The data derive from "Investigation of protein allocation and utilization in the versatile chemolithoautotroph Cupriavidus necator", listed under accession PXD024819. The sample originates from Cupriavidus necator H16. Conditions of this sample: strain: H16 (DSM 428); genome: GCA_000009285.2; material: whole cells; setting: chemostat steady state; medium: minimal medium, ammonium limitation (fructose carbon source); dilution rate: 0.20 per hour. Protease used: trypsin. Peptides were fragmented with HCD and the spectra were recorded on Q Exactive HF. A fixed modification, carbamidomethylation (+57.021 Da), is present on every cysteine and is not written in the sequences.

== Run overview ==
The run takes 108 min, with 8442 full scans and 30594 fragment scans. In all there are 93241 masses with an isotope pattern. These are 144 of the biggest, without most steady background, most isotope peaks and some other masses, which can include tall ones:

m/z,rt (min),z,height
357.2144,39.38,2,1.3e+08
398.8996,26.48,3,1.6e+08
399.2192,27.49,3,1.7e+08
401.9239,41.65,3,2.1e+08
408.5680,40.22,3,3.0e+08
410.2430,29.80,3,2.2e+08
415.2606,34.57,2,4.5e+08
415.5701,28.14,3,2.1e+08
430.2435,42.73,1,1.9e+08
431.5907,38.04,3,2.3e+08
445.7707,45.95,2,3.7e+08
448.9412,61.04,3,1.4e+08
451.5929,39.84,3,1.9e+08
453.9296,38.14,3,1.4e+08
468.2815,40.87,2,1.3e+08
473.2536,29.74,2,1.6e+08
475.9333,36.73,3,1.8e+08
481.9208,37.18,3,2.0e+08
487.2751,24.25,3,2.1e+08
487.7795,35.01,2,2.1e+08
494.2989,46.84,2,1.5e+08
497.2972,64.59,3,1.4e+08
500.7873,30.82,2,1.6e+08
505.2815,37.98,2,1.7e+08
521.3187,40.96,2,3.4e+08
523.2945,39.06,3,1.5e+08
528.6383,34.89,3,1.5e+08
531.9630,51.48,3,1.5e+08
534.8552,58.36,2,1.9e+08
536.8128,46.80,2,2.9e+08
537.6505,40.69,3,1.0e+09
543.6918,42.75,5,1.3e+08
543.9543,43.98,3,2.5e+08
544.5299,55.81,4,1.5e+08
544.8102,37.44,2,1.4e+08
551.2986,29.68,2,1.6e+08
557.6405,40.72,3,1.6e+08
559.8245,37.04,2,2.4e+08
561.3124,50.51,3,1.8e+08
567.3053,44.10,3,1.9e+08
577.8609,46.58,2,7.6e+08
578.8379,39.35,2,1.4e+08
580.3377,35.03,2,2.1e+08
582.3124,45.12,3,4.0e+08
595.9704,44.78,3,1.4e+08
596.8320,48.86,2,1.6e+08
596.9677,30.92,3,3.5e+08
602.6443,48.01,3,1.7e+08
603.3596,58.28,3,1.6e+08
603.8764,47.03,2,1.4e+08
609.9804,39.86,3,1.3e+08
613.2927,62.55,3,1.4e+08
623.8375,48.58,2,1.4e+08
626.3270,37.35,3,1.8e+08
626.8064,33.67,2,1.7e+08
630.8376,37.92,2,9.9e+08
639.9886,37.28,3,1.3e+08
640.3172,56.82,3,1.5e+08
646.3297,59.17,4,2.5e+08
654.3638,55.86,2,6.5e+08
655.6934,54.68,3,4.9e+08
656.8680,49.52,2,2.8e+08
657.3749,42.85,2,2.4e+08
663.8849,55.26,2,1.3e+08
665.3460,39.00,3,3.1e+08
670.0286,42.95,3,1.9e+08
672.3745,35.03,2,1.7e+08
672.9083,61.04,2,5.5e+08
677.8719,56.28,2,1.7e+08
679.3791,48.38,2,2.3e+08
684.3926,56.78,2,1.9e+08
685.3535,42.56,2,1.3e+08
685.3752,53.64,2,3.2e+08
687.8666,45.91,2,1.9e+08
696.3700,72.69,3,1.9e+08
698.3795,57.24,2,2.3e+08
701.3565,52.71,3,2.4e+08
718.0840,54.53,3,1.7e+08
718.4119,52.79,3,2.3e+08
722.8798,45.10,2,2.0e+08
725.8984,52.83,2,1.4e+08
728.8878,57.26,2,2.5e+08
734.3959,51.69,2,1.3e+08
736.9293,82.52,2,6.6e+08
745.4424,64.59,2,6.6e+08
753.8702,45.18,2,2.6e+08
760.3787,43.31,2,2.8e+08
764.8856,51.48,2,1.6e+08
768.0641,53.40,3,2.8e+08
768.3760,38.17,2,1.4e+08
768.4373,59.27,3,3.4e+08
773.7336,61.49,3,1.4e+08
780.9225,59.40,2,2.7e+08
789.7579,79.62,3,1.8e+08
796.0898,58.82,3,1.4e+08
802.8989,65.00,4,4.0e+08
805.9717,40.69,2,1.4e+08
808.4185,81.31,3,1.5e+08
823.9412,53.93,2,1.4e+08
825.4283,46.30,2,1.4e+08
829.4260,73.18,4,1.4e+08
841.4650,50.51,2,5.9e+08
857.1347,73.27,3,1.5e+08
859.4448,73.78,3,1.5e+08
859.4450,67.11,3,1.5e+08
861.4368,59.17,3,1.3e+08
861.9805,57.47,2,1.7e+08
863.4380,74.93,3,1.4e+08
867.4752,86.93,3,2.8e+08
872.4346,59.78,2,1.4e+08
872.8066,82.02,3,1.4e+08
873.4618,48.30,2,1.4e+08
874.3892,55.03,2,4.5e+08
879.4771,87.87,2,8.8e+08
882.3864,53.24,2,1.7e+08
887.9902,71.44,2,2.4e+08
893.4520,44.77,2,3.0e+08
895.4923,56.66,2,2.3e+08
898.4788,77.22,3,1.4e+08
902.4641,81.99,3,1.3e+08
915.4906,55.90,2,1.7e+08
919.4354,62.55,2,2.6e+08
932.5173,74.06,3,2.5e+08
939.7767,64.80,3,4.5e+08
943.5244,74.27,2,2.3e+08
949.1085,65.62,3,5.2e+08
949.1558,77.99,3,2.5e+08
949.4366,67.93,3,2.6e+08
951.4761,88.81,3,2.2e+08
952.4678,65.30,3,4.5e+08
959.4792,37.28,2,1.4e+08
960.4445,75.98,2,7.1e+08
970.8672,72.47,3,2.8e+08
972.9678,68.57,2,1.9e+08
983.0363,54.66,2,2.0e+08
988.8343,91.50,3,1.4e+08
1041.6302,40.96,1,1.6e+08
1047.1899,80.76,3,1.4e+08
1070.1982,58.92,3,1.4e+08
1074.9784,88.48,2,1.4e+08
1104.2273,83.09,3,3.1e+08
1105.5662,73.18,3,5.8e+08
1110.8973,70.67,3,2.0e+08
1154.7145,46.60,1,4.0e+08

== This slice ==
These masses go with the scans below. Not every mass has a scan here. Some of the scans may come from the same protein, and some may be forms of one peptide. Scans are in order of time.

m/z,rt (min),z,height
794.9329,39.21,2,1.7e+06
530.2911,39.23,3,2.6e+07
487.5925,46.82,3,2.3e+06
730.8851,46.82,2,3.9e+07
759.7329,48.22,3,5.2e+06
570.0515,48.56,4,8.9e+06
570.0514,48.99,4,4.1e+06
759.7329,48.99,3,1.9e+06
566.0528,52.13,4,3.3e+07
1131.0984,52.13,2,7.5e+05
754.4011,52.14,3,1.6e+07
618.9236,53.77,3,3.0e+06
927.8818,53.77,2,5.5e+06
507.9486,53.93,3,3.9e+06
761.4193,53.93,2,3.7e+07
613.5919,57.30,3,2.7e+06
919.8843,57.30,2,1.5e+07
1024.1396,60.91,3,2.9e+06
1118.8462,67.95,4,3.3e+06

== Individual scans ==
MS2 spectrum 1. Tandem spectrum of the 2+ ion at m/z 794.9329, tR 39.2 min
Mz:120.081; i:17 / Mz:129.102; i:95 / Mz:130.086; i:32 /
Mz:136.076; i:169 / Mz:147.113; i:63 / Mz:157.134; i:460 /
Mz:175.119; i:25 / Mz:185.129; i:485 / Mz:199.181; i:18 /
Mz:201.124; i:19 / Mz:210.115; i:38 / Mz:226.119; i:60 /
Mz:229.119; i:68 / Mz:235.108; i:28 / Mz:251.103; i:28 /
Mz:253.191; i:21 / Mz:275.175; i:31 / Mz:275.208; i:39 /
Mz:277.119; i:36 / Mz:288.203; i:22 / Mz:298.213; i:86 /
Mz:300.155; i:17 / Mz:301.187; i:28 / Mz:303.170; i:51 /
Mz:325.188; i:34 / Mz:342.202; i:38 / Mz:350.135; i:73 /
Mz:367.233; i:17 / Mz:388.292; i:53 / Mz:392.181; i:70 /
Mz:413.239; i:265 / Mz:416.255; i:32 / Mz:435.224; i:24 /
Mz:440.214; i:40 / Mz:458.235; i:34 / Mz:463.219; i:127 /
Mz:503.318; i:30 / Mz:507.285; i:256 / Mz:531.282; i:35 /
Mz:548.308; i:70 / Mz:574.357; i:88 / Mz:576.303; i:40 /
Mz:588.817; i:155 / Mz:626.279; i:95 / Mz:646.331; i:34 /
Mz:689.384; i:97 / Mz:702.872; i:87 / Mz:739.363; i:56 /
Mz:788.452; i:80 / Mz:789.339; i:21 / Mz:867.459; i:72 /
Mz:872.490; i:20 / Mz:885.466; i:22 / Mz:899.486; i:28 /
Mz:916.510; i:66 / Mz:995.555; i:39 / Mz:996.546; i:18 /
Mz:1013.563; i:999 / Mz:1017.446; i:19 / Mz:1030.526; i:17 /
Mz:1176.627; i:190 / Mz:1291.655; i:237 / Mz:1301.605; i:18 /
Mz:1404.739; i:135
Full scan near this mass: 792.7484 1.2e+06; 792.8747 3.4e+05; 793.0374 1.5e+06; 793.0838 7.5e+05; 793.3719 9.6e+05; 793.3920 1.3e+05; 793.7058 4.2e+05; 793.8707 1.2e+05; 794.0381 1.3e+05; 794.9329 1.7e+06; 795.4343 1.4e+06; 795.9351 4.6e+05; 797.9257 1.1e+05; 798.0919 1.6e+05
Possible peptides:
1. AILDYPQVDADLKK [99%]
Protein: Phosphoenolpyruvate synthase (ppsA, Q0KA33)
Peaks accounted for: [(147.11, "y1"), (275.21, "y2"), (388.29, "y3"), (503.32, "y4"), (574.36, "y5"), (689.38, "y6"), (788.45, "y7"), (916.51, "y8"), (1013.56, "y9"), (507.29, "y9++"), (1176.63, "y10"), (588.82, "y10++"), (1291.66, "y11"), (646.33, "y11++"), (1404.74, "y12"), (702.87, "y12++"), (185.13, "b2"), (298.21, "b3"), (413.24, "b4"), (576.30, "b5"), (129.10, "y1-H2O"), (130.09, "y1-NH3"), (899.49, "y8-NH3"), (995.56, "y9-H2O"), (996.55, "y9-NH3"), (157.13, "a2"), (548.31, "a5"), (201.12, "int LD-CO"), (226.12, "int PQ"), (229.12, "int LD"), (300.16, "int ADL"), (325.19, "int PQV"), (342.20, "int ILD"), (392.18, "int LDY"), (440.21, "int PQVD"), (626.28, "int PQVDAD"), (136.08, "immonium Y")]

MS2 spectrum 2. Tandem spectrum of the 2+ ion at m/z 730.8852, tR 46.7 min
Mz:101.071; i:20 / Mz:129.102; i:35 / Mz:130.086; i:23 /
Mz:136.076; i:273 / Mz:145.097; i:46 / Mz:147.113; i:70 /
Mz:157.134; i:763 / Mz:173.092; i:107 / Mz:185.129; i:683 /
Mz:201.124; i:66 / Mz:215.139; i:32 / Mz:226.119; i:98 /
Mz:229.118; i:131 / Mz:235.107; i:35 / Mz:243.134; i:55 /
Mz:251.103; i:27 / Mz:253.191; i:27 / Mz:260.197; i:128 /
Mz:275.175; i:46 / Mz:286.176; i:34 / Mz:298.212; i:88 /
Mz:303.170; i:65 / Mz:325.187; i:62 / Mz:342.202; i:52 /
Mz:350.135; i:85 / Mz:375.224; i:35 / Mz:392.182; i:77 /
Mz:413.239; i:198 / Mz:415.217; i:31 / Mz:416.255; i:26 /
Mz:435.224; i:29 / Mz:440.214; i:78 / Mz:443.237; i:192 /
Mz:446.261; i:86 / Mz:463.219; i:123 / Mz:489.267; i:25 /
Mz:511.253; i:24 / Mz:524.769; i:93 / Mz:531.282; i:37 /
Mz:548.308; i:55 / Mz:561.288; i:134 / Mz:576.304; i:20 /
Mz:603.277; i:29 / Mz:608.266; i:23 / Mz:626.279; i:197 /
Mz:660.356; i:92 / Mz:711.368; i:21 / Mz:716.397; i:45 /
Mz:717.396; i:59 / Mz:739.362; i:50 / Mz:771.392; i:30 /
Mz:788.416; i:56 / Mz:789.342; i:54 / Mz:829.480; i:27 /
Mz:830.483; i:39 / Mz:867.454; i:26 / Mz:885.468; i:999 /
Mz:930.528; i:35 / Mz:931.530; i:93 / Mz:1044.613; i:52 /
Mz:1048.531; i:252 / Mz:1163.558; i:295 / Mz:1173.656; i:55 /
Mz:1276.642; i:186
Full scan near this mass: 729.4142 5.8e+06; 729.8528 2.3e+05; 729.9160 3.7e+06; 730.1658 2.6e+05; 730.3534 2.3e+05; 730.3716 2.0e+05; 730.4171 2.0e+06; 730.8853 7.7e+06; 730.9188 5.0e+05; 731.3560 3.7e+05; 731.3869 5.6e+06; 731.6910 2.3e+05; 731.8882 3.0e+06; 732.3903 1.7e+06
Relative to scan 1, this peptide measures about 128.10 Da lighter. The peaks in common include scan 1's b2, b3, b4, b5 and y1. Shifted by that mass: scan 1's y3 to 260.20 (y2 here), y4 to 375.22 (y3 here), y5 to 446.26 (y4 here), y6 to 561.29 (y5 here), y7 to 660.36 (y6 here).
Possible peptides:
1. AILDYPQVDADLK [99%]
Protein: Phosphoenolpyruvate synthase (ppsA, Q0KA33)
Peaks accounted for: [(147.11, "y1"), (260.20, "y2"), (375.22, "y3"), (446.26, "y4"), (561.29, "y5"), (660.36, "y6"), (788.42, "y7"), (885.47, "y8"), (443.24, "y8++"), (1048.53, "y9"), (524.77, "y9++"), (1163.56, "y10"), (1276.64, "y11"), (185.13, "b2"), (298.21, "b3"), (413.24, "b4"), (576.30, "b5"), (129.10, "y1-H2O"), (130.09, "y1-NH3"), (771.39, "y7-NH3"), (867.45, "y8-H2O"), (157.13, "a2"), (548.31, "a5"), (201.12, "int LD-CO"), (226.12, "int PQ"), (229.12, "int LD"), (325.19, "int PQV"), (342.20, "int ILD"), (392.18, "int LDY"), (440.21, "int PQVD"), (511.25, "int PQVDA"), (626.28, "int PQVDAD"), (101.07, "immonium Q"), (136.08, "immonium Y")]
Another precursor seems to contribute: TAIELTLVQDQVK/2 at m/z 729.41, with b2 173.09, b3 286.18, b4 415.22, y4 489.27, y6 716.40, y7 829.48, y8 930.53

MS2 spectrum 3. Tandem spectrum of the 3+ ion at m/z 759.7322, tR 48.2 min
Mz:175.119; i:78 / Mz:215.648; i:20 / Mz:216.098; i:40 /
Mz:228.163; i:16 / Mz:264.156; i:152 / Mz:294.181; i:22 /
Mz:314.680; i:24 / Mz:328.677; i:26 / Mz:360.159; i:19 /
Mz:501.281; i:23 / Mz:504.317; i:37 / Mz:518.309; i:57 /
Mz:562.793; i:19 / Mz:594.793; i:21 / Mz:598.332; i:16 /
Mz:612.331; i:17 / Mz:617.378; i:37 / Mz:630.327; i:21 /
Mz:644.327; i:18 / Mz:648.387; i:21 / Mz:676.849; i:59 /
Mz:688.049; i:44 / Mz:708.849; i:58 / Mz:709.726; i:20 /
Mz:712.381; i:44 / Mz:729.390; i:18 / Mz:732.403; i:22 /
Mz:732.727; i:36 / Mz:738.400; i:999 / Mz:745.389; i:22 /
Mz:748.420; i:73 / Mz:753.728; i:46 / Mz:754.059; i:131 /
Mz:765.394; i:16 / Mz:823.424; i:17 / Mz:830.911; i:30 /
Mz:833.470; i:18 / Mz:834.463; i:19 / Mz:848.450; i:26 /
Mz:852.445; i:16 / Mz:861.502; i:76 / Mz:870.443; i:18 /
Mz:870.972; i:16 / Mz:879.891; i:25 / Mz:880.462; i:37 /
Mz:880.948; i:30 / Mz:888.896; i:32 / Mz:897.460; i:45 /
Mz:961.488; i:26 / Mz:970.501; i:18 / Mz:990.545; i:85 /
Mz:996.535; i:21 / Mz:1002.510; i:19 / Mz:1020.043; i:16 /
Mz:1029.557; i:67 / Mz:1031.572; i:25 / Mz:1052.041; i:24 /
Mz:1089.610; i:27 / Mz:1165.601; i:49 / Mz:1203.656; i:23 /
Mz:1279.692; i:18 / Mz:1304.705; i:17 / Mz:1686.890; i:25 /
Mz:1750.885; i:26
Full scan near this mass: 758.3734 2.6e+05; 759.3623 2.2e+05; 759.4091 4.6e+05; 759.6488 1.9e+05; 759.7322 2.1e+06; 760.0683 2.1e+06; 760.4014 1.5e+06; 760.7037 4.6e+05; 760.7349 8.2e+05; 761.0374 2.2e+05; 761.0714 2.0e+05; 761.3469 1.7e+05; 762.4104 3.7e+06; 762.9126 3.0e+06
Possible peptides:
1. RVRDEM[Oxidation]GLTNVEIMVPFVR [99%]
Protein: Phosphoenolpyruvate synthase (ppsA, Q0KA33)
Peaks accounted for: [(175.12, "y1"), (518.31, "y4"), (617.38, "y5"), (748.42, "y6"), (861.50, "y7"), (990.55, "y8"), (1089.61, "y9"), (1203.66, "y10"), (1304.71, "y11"), (1750.89, "y15"), (264.16, "b4++"), (328.68, "b5++"), (594.79, "b10++"), (644.33, "b11++"), (708.85, "b12++"), (765.39, "b13++"), (830.91, "b14++"), (1002.51, "b17++"), (1052.04, "b18++"), (501.28, "y4-NH3"), (729.39, "y13-NH3++"), (1686.89, "y15-CH4SO"), (738.40, "precursor-CH4SO+++"), (753.73, "precursor-H2O+++"), (754.06, "precursor-NH3+++")]

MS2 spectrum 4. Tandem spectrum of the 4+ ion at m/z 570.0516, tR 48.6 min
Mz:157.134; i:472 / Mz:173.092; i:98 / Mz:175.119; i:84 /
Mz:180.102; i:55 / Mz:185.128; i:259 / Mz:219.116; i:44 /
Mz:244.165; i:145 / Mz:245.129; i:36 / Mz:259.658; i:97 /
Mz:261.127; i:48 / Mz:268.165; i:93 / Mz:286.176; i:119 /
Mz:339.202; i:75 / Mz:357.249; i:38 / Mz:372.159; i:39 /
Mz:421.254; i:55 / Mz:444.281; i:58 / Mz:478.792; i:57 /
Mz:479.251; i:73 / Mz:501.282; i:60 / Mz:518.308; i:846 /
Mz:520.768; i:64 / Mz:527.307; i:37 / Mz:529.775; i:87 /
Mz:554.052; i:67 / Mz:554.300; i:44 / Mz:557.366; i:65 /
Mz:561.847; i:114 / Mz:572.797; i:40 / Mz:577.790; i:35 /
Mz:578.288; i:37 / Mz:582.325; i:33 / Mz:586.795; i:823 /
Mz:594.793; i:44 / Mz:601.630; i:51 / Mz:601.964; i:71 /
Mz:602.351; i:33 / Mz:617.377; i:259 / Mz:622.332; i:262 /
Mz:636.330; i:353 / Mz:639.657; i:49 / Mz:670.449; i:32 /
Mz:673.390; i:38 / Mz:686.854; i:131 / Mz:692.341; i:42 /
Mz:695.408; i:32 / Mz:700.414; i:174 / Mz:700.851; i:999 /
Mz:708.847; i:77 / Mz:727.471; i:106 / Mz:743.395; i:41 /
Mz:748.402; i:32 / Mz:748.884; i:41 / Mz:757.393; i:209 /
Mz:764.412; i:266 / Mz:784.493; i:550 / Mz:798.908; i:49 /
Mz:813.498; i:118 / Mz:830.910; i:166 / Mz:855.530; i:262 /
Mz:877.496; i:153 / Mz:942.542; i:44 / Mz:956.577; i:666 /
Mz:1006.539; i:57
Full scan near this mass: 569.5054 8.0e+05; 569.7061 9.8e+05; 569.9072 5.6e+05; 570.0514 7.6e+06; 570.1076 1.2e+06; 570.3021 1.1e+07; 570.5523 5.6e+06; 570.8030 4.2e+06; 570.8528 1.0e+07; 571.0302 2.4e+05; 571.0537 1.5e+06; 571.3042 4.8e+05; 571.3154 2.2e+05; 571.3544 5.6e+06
The same neutral mass as scan 3, at another charge and at about the same time. A modification may sit on another residue here, which would move the fragments between the two sites. The peaks in common include scan 3's b14++, y1, y4 and y5.
Possible peptides:
1. RVRDEMGLTNVEIM[Oxidation]VPFVR [99%]
Protein: Phosphoenolpyruvate synthase (ppsA, Q0KA33)
Peaks accounted for: [(175.12, "y1"), (421.25, "y3"), (518.31, "y4"), (259.66, "y4++"), (617.38, "y5"), (764.41, "y6"), (877.50, "y7"), (1006.54, "y8"), (527.31, "b4"), (479.25, "b8++"), (529.78, "b9++"), (586.80, "b10++"), (636.33, "b11++"), (700.85, "b12++"), (757.39, "b13++"), (830.91, "b14++"), (501.28, "y4-NH3"), (700.41, "y6-CH4SO"), (813.50, "y7-CH4SO"), (942.54, "y8-CH4SO"), (520.77, "b9-H2O++"), (577.79, "b10-H2O++"), (578.29, "b10-NH3++"), (692.34, "b12-NH3++"), (748.88, "b13-NH3++"), (554.05, "precursor-CH4SO++++"), (245.13, "int PF"), (261.13, "int IM[Oxidation]"), (554.30, "precursor-CH4SO++++ iso1")]
Another precursor seems to contribute: AITAGGLLSLPK/2 at m/z 570.85, with b2 185.13, y2 244.17, b3 286.18, y3 357.25, y4 444.28, y5 557.37, y6 670.45, y7 727.47, y8 784.49, y9 855.53, y10 956.58

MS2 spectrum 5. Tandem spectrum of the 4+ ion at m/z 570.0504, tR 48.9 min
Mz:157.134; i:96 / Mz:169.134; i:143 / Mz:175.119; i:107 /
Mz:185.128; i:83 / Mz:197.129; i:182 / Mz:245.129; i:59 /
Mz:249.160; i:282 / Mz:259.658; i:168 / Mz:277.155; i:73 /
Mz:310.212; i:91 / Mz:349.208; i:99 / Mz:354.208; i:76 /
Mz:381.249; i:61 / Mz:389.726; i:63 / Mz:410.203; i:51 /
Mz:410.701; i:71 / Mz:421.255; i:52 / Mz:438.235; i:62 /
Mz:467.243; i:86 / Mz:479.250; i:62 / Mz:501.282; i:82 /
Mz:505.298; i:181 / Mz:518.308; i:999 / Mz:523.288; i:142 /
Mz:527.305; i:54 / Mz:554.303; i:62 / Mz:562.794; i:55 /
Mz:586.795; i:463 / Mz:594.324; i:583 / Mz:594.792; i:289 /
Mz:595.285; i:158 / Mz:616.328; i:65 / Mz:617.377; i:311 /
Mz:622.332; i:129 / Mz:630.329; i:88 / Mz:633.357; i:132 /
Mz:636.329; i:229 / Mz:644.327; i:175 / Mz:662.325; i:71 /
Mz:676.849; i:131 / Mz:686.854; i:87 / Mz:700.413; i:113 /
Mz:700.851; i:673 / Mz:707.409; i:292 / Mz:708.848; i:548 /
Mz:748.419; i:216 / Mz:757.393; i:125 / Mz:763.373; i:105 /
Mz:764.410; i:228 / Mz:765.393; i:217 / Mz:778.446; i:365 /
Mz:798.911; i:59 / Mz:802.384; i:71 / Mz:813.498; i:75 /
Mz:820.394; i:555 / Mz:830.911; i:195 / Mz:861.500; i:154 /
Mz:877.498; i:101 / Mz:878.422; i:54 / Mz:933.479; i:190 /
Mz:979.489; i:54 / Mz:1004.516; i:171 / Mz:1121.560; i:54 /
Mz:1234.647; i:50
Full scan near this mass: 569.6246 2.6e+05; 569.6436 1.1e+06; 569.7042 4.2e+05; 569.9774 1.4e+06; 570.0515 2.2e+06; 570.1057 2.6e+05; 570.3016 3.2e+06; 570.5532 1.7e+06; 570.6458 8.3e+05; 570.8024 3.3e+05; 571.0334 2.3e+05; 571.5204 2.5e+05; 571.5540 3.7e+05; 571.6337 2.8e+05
Same neutral mass as scan 3, at another charge. A modification may sit on another residue here, which would move the fragments between the two sites. Shared peaks include scan 3's b14++, y1, y4 and y5.
Possible peptides:
1. RVRDEMGLTNVEIM[Oxidation]VPFVR [85%]
2. RVRDEM[Oxidation]GLTNVEIMVPFVR [15%]
Same sequence; the site is what is uncertain.
Protein: Phosphoenolpyruvate synthase (ppsA, Q0KA33)
Peaks accounted for under the best match: [(175.12, "y1"), (421.26, "y3"), (518.31, "y4"), (259.66, "y4++"), (617.38, "y5"), (764.41, "y6"), (877.50, "y7"), (527.31, "b4"), (479.25, "b8++"), (586.80, "b10++"), (636.33, "b11++"), (700.85, "b12++"), (757.39, "b13++"), (830.91, "b14++"), (501.28, "y4-NH3"), (700.41, "y6-CH4SO"), (813.50, "y7-CH4SO")]

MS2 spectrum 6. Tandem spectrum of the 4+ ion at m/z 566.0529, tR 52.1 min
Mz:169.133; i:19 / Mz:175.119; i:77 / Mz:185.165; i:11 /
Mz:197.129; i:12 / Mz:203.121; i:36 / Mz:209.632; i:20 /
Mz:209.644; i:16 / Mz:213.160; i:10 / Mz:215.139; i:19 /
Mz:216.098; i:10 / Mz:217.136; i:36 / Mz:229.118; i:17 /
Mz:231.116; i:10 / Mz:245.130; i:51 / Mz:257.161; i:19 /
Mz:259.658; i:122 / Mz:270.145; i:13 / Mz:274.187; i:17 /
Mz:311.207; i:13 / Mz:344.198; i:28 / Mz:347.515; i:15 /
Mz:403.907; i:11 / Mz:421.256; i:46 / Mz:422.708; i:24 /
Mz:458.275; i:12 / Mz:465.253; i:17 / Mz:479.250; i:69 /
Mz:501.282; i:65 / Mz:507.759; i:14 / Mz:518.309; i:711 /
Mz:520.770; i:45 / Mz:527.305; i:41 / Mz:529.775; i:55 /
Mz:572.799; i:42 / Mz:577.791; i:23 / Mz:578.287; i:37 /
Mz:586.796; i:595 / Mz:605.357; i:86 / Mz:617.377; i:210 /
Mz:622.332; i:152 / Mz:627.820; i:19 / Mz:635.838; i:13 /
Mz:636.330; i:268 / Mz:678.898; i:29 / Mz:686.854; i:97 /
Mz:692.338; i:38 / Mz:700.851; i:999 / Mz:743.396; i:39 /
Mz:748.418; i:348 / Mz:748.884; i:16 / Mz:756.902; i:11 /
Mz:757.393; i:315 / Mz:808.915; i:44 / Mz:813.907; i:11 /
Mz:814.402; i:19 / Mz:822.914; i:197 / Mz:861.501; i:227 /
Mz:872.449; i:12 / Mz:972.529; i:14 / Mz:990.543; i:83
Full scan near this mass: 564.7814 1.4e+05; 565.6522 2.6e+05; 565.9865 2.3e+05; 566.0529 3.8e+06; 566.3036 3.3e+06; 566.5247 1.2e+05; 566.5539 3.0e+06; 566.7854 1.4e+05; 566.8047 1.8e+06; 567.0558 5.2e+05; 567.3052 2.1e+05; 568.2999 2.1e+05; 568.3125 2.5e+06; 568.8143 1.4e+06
Compared with scan 5, this peptide measures about 15.99 Da lighter. Recurring here: scan 5's b11++, b12++, b13++, y1, y3, y4, y4++ and y5. Moved by the same mass, divided by the ion's charge: scan 5's b14++ to 822.91, y6 to 748.42, y7 to 861.50.
Possible peptides:
1. RVRDEMGLTNVEIMVPFVR [99%]
Protein: Phosphoenolpyruvate synthase (ppsA, Q0KA33)
Peaks accounted for: [(175.12, "y1"), (274.19, "y2"), (421.26, "y3"), (518.31, "y4"), (259.66, "y4++"), (617.38, "y5"), (748.42, "y6"), (861.50, "y7"), (990.54, "y8"), (527.31, "b4"), (422.71, "b7++"), (479.25, "b8++"), (529.78, "b9++"), (586.80, "b10++"), (636.33, "b11++"), (700.85, "b12++"), (757.39, "b13++"), (822.91, "b14++"), (872.45, "b15++"), (257.16, "y2-NH3"), (501.28, "y4-NH3"), (972.53, "y8-H2O"), (520.77, "b9-H2O++"), (577.79, "b10-H2O++"), (578.29, "b10-NH3++"), (627.82, "b11-NH3++"), (692.34, "b12-NH3++"), (748.88, "b13-NH3++"), (813.91, "b14-H2O++"), (814.40, "b14-NH3++"), (169.13, "int VP-CO"), (197.13, "int VP"), (203.12, "int MV-CO"), (215.14, "int LT"), (216.10, "int TN"), (217.14, "int IM-CO"), (229.12, "int VE"), (231.12, "int MV"), (245.13, "int IM"), (344.20, "int IMV")]

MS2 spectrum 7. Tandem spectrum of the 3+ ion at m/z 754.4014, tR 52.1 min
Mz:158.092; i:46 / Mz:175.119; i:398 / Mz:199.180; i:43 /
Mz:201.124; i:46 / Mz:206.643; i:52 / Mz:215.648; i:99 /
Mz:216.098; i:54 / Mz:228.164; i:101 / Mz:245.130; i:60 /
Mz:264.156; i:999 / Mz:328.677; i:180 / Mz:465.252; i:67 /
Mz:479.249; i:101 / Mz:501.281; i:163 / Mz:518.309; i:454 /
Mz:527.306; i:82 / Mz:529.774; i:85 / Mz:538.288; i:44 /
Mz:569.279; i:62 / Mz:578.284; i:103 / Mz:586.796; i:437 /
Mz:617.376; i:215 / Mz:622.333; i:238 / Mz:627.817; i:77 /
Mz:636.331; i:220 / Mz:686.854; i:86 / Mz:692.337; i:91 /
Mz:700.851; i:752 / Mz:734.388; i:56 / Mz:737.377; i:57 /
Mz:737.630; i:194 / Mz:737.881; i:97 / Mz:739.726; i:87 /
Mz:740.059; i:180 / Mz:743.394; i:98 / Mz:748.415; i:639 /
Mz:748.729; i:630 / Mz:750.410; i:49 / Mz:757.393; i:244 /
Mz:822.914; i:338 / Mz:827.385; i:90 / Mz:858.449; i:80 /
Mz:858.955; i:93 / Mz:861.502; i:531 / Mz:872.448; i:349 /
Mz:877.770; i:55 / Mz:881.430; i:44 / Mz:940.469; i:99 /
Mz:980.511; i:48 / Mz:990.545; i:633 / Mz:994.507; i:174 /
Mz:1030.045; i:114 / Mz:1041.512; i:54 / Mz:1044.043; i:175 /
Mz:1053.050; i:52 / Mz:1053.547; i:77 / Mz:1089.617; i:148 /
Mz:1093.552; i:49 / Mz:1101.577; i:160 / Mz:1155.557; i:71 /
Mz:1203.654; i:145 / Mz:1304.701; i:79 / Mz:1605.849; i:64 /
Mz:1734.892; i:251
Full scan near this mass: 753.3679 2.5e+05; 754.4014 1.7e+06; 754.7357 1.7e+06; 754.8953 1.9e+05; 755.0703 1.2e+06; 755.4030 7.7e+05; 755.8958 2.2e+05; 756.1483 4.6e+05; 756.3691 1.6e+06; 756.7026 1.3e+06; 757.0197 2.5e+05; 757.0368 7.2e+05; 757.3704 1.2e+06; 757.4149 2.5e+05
Same neutral mass as scan 6, at another charge and at about the same time. Shared peaks include scan 6's b14++, b15++, y1, y4, y5, y6, y7 and y8.
Possible peptides:
1. RVRDEMGLTNVEIMVPFVR [99%]
Protein: Phosphoenolpyruvate synthase (ppsA, Q0KA33)
Peaks accounted for: [(175.12, "y1"), (518.31, "y4"), (617.38, "y5"), (748.42, "y6"), (861.50, "y7"), (990.55, "y8"), (1089.62, "y9"), (1203.65, "y10"), (1304.70, "y11"), (1605.85, "y14"), (1734.89, "y15"), (1053.05, "y18++"), (206.64, "b3++"), (527.31, "b4"), (264.16, "b4++"), (328.68, "b5++"), (479.25, "b8++"), (529.77, "b9++"), (586.80, "b10++"), (636.33, "b11++"), (700.85, "b12++"), (757.39, "b13++"), (822.91, "b14++"), (872.45, "b15++"), (994.51, "b17++"), (1044.04, "b18++"), (158.09, "y1-NH3"), (501.28, "y4-NH3"), (827.39, "b7-NH3"), (940.47, "b8-NH3"), (1041.51, "b9-NH3"), (1155.56, "b10-NH3"), (578.28, "b10-NH3++"), (627.82, "b11-NH3++"), (692.34, "b12-NH3++"), (748.73, "precursor-NH3+++"), (216.10, "int TN"), (245.13, "int IM"), (1053.55, "y18++ iso1")]

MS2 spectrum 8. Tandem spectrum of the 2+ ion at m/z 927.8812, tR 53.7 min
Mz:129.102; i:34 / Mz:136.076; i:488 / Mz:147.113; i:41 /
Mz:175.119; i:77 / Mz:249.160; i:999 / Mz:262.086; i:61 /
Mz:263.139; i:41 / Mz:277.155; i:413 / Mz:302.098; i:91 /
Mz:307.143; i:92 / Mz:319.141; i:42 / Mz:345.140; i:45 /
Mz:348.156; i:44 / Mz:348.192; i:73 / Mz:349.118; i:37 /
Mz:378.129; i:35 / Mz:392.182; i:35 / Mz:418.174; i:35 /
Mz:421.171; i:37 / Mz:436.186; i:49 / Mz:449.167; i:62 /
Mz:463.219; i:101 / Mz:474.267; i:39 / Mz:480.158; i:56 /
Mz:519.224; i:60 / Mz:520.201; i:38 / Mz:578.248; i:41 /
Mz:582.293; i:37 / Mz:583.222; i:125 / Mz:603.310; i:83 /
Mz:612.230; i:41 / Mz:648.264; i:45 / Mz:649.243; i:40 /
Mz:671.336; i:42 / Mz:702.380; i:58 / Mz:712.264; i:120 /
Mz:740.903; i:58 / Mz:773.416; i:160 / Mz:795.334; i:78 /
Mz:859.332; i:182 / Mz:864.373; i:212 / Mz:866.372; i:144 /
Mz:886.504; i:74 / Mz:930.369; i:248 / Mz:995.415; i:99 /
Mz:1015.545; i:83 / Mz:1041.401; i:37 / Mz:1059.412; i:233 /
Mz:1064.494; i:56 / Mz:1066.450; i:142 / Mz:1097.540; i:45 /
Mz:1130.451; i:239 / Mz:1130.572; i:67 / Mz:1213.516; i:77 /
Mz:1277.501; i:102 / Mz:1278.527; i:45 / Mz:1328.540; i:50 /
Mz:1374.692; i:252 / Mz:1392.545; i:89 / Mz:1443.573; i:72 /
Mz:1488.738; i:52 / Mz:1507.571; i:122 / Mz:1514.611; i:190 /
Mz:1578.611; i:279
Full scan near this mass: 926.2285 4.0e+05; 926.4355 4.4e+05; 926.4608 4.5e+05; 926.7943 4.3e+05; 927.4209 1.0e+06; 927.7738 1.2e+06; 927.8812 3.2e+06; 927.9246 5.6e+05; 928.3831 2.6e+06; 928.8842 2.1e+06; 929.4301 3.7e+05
Possible peptides:
1. YIADDFAEAFEM[Oxidation]ECK [99%]
Protein: Phosphoenolpyruvate synthase (ppsA, Q0KA33)
Peaks accounted for: [(147.11, "y1"), (307.14, "y2"), (436.19, "y3"), (583.22, "y4"), (712.26, "y5"), (859.33, "y6"), (930.37, "y7"), (1059.41, "y8"), (1130.45, "y9"), (1392.55, "y11"), (1507.57, "y12"), (1578.61, "y13"), (277.16, "b2"), (348.19, "b3"), (463.22, "b4"), (578.25, "b5"), (129.10, "y1-H2O"), (418.17, "y3-H2O"), (519.22, "y4-CH4SO"), (648.26, "y5-CH4SO"), (795.33, "y6-CH4SO"), (866.37, "y7-CH4SO"), (995.42, "y8-CH4SO"), (1041.40, "y8-H2O"), (1066.45, "y9-CH4SO"), (1213.52, "y10-CH4SO"), (1328.54, "y11-CH4SO"), (1443.57, "y12-CH4SO"), (1514.61, "y13-CH4SO"), (249.16, "a2"), (302.10, "int ADD"), (348.16, "int FAE"), (378.13, "int DDF"), (449.17, "int ADDF"), (136.08, "immonium Y")]
Another precursor seems to contribute: M[Oxidation]SMNPFDEIAVEEAVR/2 at m/z 927.42, with y1 175.12, y4 474.27, b4 480.16, y5 603.31, y6 702.38, y7 773.42, y8 886.50, y9 1015.55, y10 1130.57, y12 1374.69, y13 1488.74

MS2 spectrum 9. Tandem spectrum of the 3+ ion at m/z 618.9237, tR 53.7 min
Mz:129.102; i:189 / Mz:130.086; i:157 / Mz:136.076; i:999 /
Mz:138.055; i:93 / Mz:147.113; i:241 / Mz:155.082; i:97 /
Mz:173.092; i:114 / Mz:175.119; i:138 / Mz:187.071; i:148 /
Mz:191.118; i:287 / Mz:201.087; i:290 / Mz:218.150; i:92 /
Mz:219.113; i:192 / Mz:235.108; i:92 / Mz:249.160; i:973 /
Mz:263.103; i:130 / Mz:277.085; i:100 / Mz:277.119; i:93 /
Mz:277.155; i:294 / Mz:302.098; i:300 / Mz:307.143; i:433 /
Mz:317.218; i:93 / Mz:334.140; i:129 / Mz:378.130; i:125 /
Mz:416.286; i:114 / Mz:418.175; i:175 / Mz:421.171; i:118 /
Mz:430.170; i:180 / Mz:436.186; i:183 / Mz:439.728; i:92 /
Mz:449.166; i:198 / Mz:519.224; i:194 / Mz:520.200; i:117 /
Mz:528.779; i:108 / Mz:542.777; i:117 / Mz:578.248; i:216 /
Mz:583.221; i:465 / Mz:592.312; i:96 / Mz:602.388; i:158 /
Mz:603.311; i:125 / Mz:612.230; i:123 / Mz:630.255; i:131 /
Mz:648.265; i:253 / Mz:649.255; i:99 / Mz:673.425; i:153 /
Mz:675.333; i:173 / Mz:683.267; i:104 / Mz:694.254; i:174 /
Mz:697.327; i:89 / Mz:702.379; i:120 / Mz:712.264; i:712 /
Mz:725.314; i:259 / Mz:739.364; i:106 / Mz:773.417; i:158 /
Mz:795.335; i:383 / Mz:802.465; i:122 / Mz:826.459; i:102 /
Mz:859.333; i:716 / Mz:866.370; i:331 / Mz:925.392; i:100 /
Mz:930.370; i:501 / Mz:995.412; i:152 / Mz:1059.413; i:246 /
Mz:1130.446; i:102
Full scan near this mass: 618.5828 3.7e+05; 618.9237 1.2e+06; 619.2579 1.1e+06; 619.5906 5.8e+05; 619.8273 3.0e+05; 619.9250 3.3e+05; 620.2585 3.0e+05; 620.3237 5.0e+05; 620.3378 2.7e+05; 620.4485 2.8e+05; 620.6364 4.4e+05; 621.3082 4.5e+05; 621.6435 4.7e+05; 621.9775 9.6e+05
Same neutral mass as scan 8, at another charge and at about the same time. The peaks in common include scan 8's y2, y3, y4, y5, y6, y7, y8 and y9.
Possible peptides:
1. YIADDFAEAFEM[Oxidation]ECK [99%]
Protein: Phosphoenolpyruvate synthase (ppsA, Q0KA33)
Peaks accounted for: [(147.11, "y1"), (307.14, "y2"), (436.19, "y3"), (583.22, "y4"), (712.26, "y5"), (859.33, "y6"), (430.17, "y6++"), (930.37, "y7"), (1059.41, "y8"), (1130.45, "y9"), (277.16, "b2"), (578.25, "b5"), (725.31, "b6"), (925.39, "b8"), (129.10, "y1-H2O"), (130.09, "y1-NH3"), (418.18, "y3-H2O"), (519.22, "y4-CH4SO"), (648.27, "y5-CH4SO"), (694.25, "y5-H2O"), (795.34, "y6-CH4SO"), (866.37, "y7-CH4SO"), (995.41, "y8-CH4SO"), (630.26, "y10-H2O++"), (249.16, "a2"), (173.09, "int AE-CO"), (187.07, "int AD"), (191.12, "int FA-CO"), (201.09, "int AE"), (219.11, "int FA"), (235.11, "int DF-CO"), (263.10, "int DF"), (277.09, "int EM[Oxidation]"), (277.12, "int FE"), (302.10, "int ADD"), (334.14, "int DFA"), (378.13, "int DDF"), (449.17, "int ADDF"), (136.08, "immonium Y")]

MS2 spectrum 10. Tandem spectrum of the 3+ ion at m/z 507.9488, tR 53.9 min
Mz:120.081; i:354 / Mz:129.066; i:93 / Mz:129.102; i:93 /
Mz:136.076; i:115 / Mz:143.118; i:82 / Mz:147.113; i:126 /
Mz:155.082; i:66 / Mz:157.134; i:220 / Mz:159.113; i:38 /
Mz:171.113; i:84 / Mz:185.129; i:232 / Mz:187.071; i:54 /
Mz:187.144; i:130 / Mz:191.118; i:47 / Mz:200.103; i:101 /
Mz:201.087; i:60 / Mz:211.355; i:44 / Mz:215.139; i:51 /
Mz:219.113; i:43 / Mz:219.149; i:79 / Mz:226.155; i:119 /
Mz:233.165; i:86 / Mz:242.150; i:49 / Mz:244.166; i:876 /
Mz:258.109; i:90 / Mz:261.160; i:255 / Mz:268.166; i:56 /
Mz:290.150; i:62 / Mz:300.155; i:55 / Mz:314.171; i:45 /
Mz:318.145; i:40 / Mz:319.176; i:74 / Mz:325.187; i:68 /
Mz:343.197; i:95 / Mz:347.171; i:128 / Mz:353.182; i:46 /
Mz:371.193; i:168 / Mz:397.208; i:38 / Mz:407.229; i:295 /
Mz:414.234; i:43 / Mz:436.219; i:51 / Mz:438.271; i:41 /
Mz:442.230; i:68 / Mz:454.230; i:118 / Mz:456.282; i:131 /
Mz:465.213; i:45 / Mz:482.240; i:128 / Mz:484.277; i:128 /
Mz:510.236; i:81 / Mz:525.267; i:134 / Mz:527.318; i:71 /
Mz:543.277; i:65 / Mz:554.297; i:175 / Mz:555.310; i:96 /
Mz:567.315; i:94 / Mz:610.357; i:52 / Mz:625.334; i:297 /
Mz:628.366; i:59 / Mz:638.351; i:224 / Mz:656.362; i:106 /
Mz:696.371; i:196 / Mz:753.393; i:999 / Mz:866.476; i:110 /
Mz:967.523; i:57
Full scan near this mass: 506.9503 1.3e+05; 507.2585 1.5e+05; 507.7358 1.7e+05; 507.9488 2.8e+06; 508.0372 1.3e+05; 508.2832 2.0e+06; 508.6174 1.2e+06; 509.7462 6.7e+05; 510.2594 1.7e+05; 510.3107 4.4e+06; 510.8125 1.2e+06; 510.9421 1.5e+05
Possible peptides:
1. LAEGIATIGAAFYPK [99%]
Protein: Phosphoenolpyruvate synthase (ppsA, Q0KA33)
Peaks accounted for: [(147.11, "y1"), (244.17, "y2"), (407.23, "y3"), (554.30, "y4"), (625.33, "y5"), (696.37, "y6"), (753.39, "y7"), (866.48, "y8"), (967.52, "y9"), (185.13, "b2"), (314.17, "b3"), (371.19, "b4"), (484.28, "b5"), (555.31, "b6"), (656.36, "b7"), (129.10, "y1-H2O"), (226.16, "y2-H2O"), (353.18, "b4-H2O"), (638.35, "b7-H2O"), (157.13, "a2"), (343.20, "a4"), (456.28, "a5"), (527.32, "a6"), (628.37, "a7"), (129.07, "int GA"), (143.12, "int GI-CO"), (171.11, "int GI"), (187.07, "int EG"), (187.14, "int TI-CO"), (191.12, "int AF-CO"), (200.10, "int GAA"), (201.09, "int AE"), (215.14, "int TI"), (219.11, "int AF"), (242.15, "int GIA"), (258.11, "int AEG"), (290.15, "int AAF"), (300.16, "int EGI"), (347.17, "int GAAF"), (120.08, "immonium F"), (136.08, "immonium Y")]

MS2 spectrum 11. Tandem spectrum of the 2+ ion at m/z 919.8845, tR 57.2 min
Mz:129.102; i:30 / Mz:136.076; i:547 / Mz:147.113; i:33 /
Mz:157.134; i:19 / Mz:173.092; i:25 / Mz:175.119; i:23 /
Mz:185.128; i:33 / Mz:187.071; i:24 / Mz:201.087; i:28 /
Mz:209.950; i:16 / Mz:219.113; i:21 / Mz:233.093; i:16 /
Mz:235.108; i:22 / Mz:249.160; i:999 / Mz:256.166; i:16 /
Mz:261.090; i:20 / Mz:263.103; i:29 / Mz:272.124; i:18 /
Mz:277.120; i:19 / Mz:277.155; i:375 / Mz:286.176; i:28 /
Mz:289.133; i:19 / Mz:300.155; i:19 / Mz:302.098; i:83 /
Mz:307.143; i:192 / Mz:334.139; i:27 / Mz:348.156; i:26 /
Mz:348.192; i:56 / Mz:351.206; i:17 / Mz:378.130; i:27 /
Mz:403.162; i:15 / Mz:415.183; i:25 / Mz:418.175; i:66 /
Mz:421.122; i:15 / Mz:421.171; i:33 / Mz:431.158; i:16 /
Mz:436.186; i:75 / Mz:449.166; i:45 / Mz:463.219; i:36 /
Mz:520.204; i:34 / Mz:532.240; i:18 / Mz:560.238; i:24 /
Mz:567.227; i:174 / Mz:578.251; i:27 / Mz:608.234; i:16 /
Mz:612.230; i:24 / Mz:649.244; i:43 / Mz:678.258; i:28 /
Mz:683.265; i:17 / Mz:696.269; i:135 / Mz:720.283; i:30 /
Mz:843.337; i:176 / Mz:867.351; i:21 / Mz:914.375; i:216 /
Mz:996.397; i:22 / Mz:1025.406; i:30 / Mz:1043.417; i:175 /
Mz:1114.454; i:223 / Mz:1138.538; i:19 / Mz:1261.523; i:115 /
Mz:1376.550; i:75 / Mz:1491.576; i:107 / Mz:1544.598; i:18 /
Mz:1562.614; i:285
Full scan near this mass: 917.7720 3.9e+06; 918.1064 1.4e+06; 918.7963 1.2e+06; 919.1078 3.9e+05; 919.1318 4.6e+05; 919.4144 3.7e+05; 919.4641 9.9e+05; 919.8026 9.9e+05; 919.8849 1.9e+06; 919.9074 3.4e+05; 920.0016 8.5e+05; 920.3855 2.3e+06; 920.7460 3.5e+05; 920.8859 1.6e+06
Against scan 8, this peptide measures about 15.99 Da lighter. Shared peaks include scan 8's b2, b3, b4, b5, y1, y2 and y3. Moved by the same mass: scan 8's y4 to 567.23, y5 to 696.27, y6 to 843.34, y7 to 914.38, y8 to 1043.42.
Possible peptides:
1. YIADDFAEAFEMECK [99%]
Protein: Phosphoenolpyruvate synthase (ppsA, Q0KA33)
Peaks accounted for: [(147.11, "y1"), (307.14, "y2"), (436.19, "y3"), (567.23, "y4"), (696.27, "y5"), (843.34, "y6"), (914.38, "y7"), (1043.42, "y8"), (1114.45, "y9"), (1261.52, "y10"), (1376.55, "y11"), (1491.58, "y12"), (1562.61, "y13"), (277.16, "b2"), (348.19, "b3"), (463.22, "b4"), (578.25, "b5"), (129.10, "y1-H2O"), (289.13, "y2-H2O"), (418.18, "y3-H2O"), (678.26, "y5-H2O"), (1025.41, "y8-H2O"), (1544.60, "y13-H2O"), (560.24, "b5-H2O"), (249.16, "a2"), (157.13, "int IA-CO"), (173.09, "int AE-CO"), (185.13, "int IA"), (187.07, "int AD"), (201.09, "int AE"), (219.11, "int FA"), (235.11, "int DF-CO"), (261.09, "int EM"), (263.10, "int DF"), (272.12, "int AEA"), (277.12, "int FE"), (300.16, "int IAD"), (302.10, "int ADD"), (334.14, "int DFA"), (348.16, "int FAE"), (378.13, "int DDF"), (415.18, "int IADD"), (421.12, "int MEC"), (449.17, "int ADDF"), (136.08, "immonium Y")]

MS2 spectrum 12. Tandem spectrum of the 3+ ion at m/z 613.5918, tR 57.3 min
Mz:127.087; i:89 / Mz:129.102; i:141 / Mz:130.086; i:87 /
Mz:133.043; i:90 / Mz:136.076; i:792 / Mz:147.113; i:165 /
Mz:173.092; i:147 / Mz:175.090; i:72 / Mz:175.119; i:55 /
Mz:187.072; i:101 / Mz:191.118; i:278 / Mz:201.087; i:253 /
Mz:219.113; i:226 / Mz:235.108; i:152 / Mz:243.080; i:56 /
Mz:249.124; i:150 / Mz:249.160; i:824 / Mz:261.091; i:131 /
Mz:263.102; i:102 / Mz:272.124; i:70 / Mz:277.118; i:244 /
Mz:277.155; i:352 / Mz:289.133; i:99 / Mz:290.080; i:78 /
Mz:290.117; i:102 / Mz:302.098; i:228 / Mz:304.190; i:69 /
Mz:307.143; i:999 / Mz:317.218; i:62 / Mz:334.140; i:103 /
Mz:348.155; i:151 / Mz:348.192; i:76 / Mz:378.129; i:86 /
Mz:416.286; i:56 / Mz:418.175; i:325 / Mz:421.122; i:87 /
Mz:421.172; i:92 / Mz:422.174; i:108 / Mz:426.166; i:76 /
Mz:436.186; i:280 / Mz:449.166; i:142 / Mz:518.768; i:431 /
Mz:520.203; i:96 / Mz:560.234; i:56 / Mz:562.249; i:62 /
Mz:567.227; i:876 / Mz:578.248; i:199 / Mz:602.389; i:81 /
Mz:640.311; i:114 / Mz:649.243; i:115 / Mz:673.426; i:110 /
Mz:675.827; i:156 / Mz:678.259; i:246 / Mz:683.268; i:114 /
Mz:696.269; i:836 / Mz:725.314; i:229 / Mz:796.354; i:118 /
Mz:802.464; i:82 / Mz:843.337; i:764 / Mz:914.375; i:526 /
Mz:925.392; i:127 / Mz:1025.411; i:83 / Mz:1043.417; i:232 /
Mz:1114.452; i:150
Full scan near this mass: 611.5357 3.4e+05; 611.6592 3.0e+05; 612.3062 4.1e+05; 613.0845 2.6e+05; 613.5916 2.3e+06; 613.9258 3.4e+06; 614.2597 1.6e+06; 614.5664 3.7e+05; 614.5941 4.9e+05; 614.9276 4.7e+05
Same neutral mass as scan 11, at another charge and at about the same time. The peaks in common include that scan's y2, y3, y4, y5, y6, y7, y8 and y9.
Possible peptides:
1. YIADDFAEAFEMECK [99%]
Protein: Phosphoenolpyruvate synthase (ppsA, Q0KA33)
Peaks accounted for: [(147.11, "y1"), (307.14, "y2"), (436.19, "y3"), (567.23, "y4"), (696.27, "y5"), (843.34, "y6"), (422.17, "y6++"), (914.38, "y7"), (1043.42, "y8"), (1114.45, "y9"), (277.16, "b2"), (348.19, "b3"), (578.25, "b5"), (725.31, "b6"), (796.35, "b7"), (925.39, "b8"), (129.10, "y1-H2O"), (130.09, "y1-NH3"), (289.13, "y2-H2O"), (290.12, "y2-NH3"), (418.18, "y3-H2O"), (678.26, "y5-H2O"), (1025.41, "y8-H2O"), (560.23, "b5-H2O"), (249.16, "a2"), (173.09, "int AE-CO"), (187.07, "int AD"), (191.12, "int FA-CO"), (201.09, "int AE"), (219.11, "int FA"), (235.11, "int DF-CO"), (243.08, "int EM-H2O"), (249.12, "int FE-CO"), (261.09, "int EM"), (263.10, "int DF"), (272.12, "int AEA"), (277.12, "int FE"), (290.08, "int EC"), (302.10, "int ADD"), (334.14, "int DFA"), (348.16, "int FAE"), (378.13, "int DDF"), (421.12, "int MEC"), (449.17, "int ADDF"), (133.04, "immonium C(cam)"), (136.08, "immonium Y")]

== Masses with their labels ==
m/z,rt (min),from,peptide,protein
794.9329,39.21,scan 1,AILDYPQVDADLKK,ppsA
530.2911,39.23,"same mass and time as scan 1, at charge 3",AILDYPQVDADLKK,ppsA
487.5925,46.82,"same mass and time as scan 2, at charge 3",AILDYPQVDADLK,ppsA
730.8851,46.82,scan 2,AILDYPQVDADLK,ppsA
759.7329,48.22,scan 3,RVRDEM[Oxidation]GLTNVEIMVPFVR,ppsA
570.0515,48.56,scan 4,RVRDEMGLTNVEIM[Oxidation]VPFVR,ppsA
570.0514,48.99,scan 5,RVRDEMGLTNVEIM[Oxidation]VPFVR (site uncertain),ppsA
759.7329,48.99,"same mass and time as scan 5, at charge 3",RVRDEMGLTNVEIM[Oxidation]VPFVR (site uncertain),ppsA
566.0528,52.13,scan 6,RVRDEMGLTNVEIMVPFVR,ppsA
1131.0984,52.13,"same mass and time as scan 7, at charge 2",RVRDEMGLTNVEIMVPFVR,ppsA
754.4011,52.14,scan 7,RVRDEMGLTNVEIMVPFVR,ppsA
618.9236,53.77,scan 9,YIADDFAEAFEM[Oxidation]ECK,ppsA
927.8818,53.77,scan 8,YIADDFAEAFEM[Oxidation]ECK,ppsA
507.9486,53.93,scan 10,LAEGIATIGAAFYPK,ppsA
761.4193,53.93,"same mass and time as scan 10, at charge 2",LAEGIATIGAAFYPK,ppsA
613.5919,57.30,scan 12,YIADDFAEAFEMECK,ppsA
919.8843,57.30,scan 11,YIADDFAEAFEMECK,ppsA
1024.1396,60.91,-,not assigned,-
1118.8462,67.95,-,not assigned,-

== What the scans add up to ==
- Scans 1, 2, 3, 4, 5, 6, 7, 8, 9, 10, 11 and 12: 5 peptides of Phosphoenolpyruvate synthase (ppsA, Q0KA33). These scans cover residues 529-542, 562-576, 616-630 and 634-652 of its 794 residues.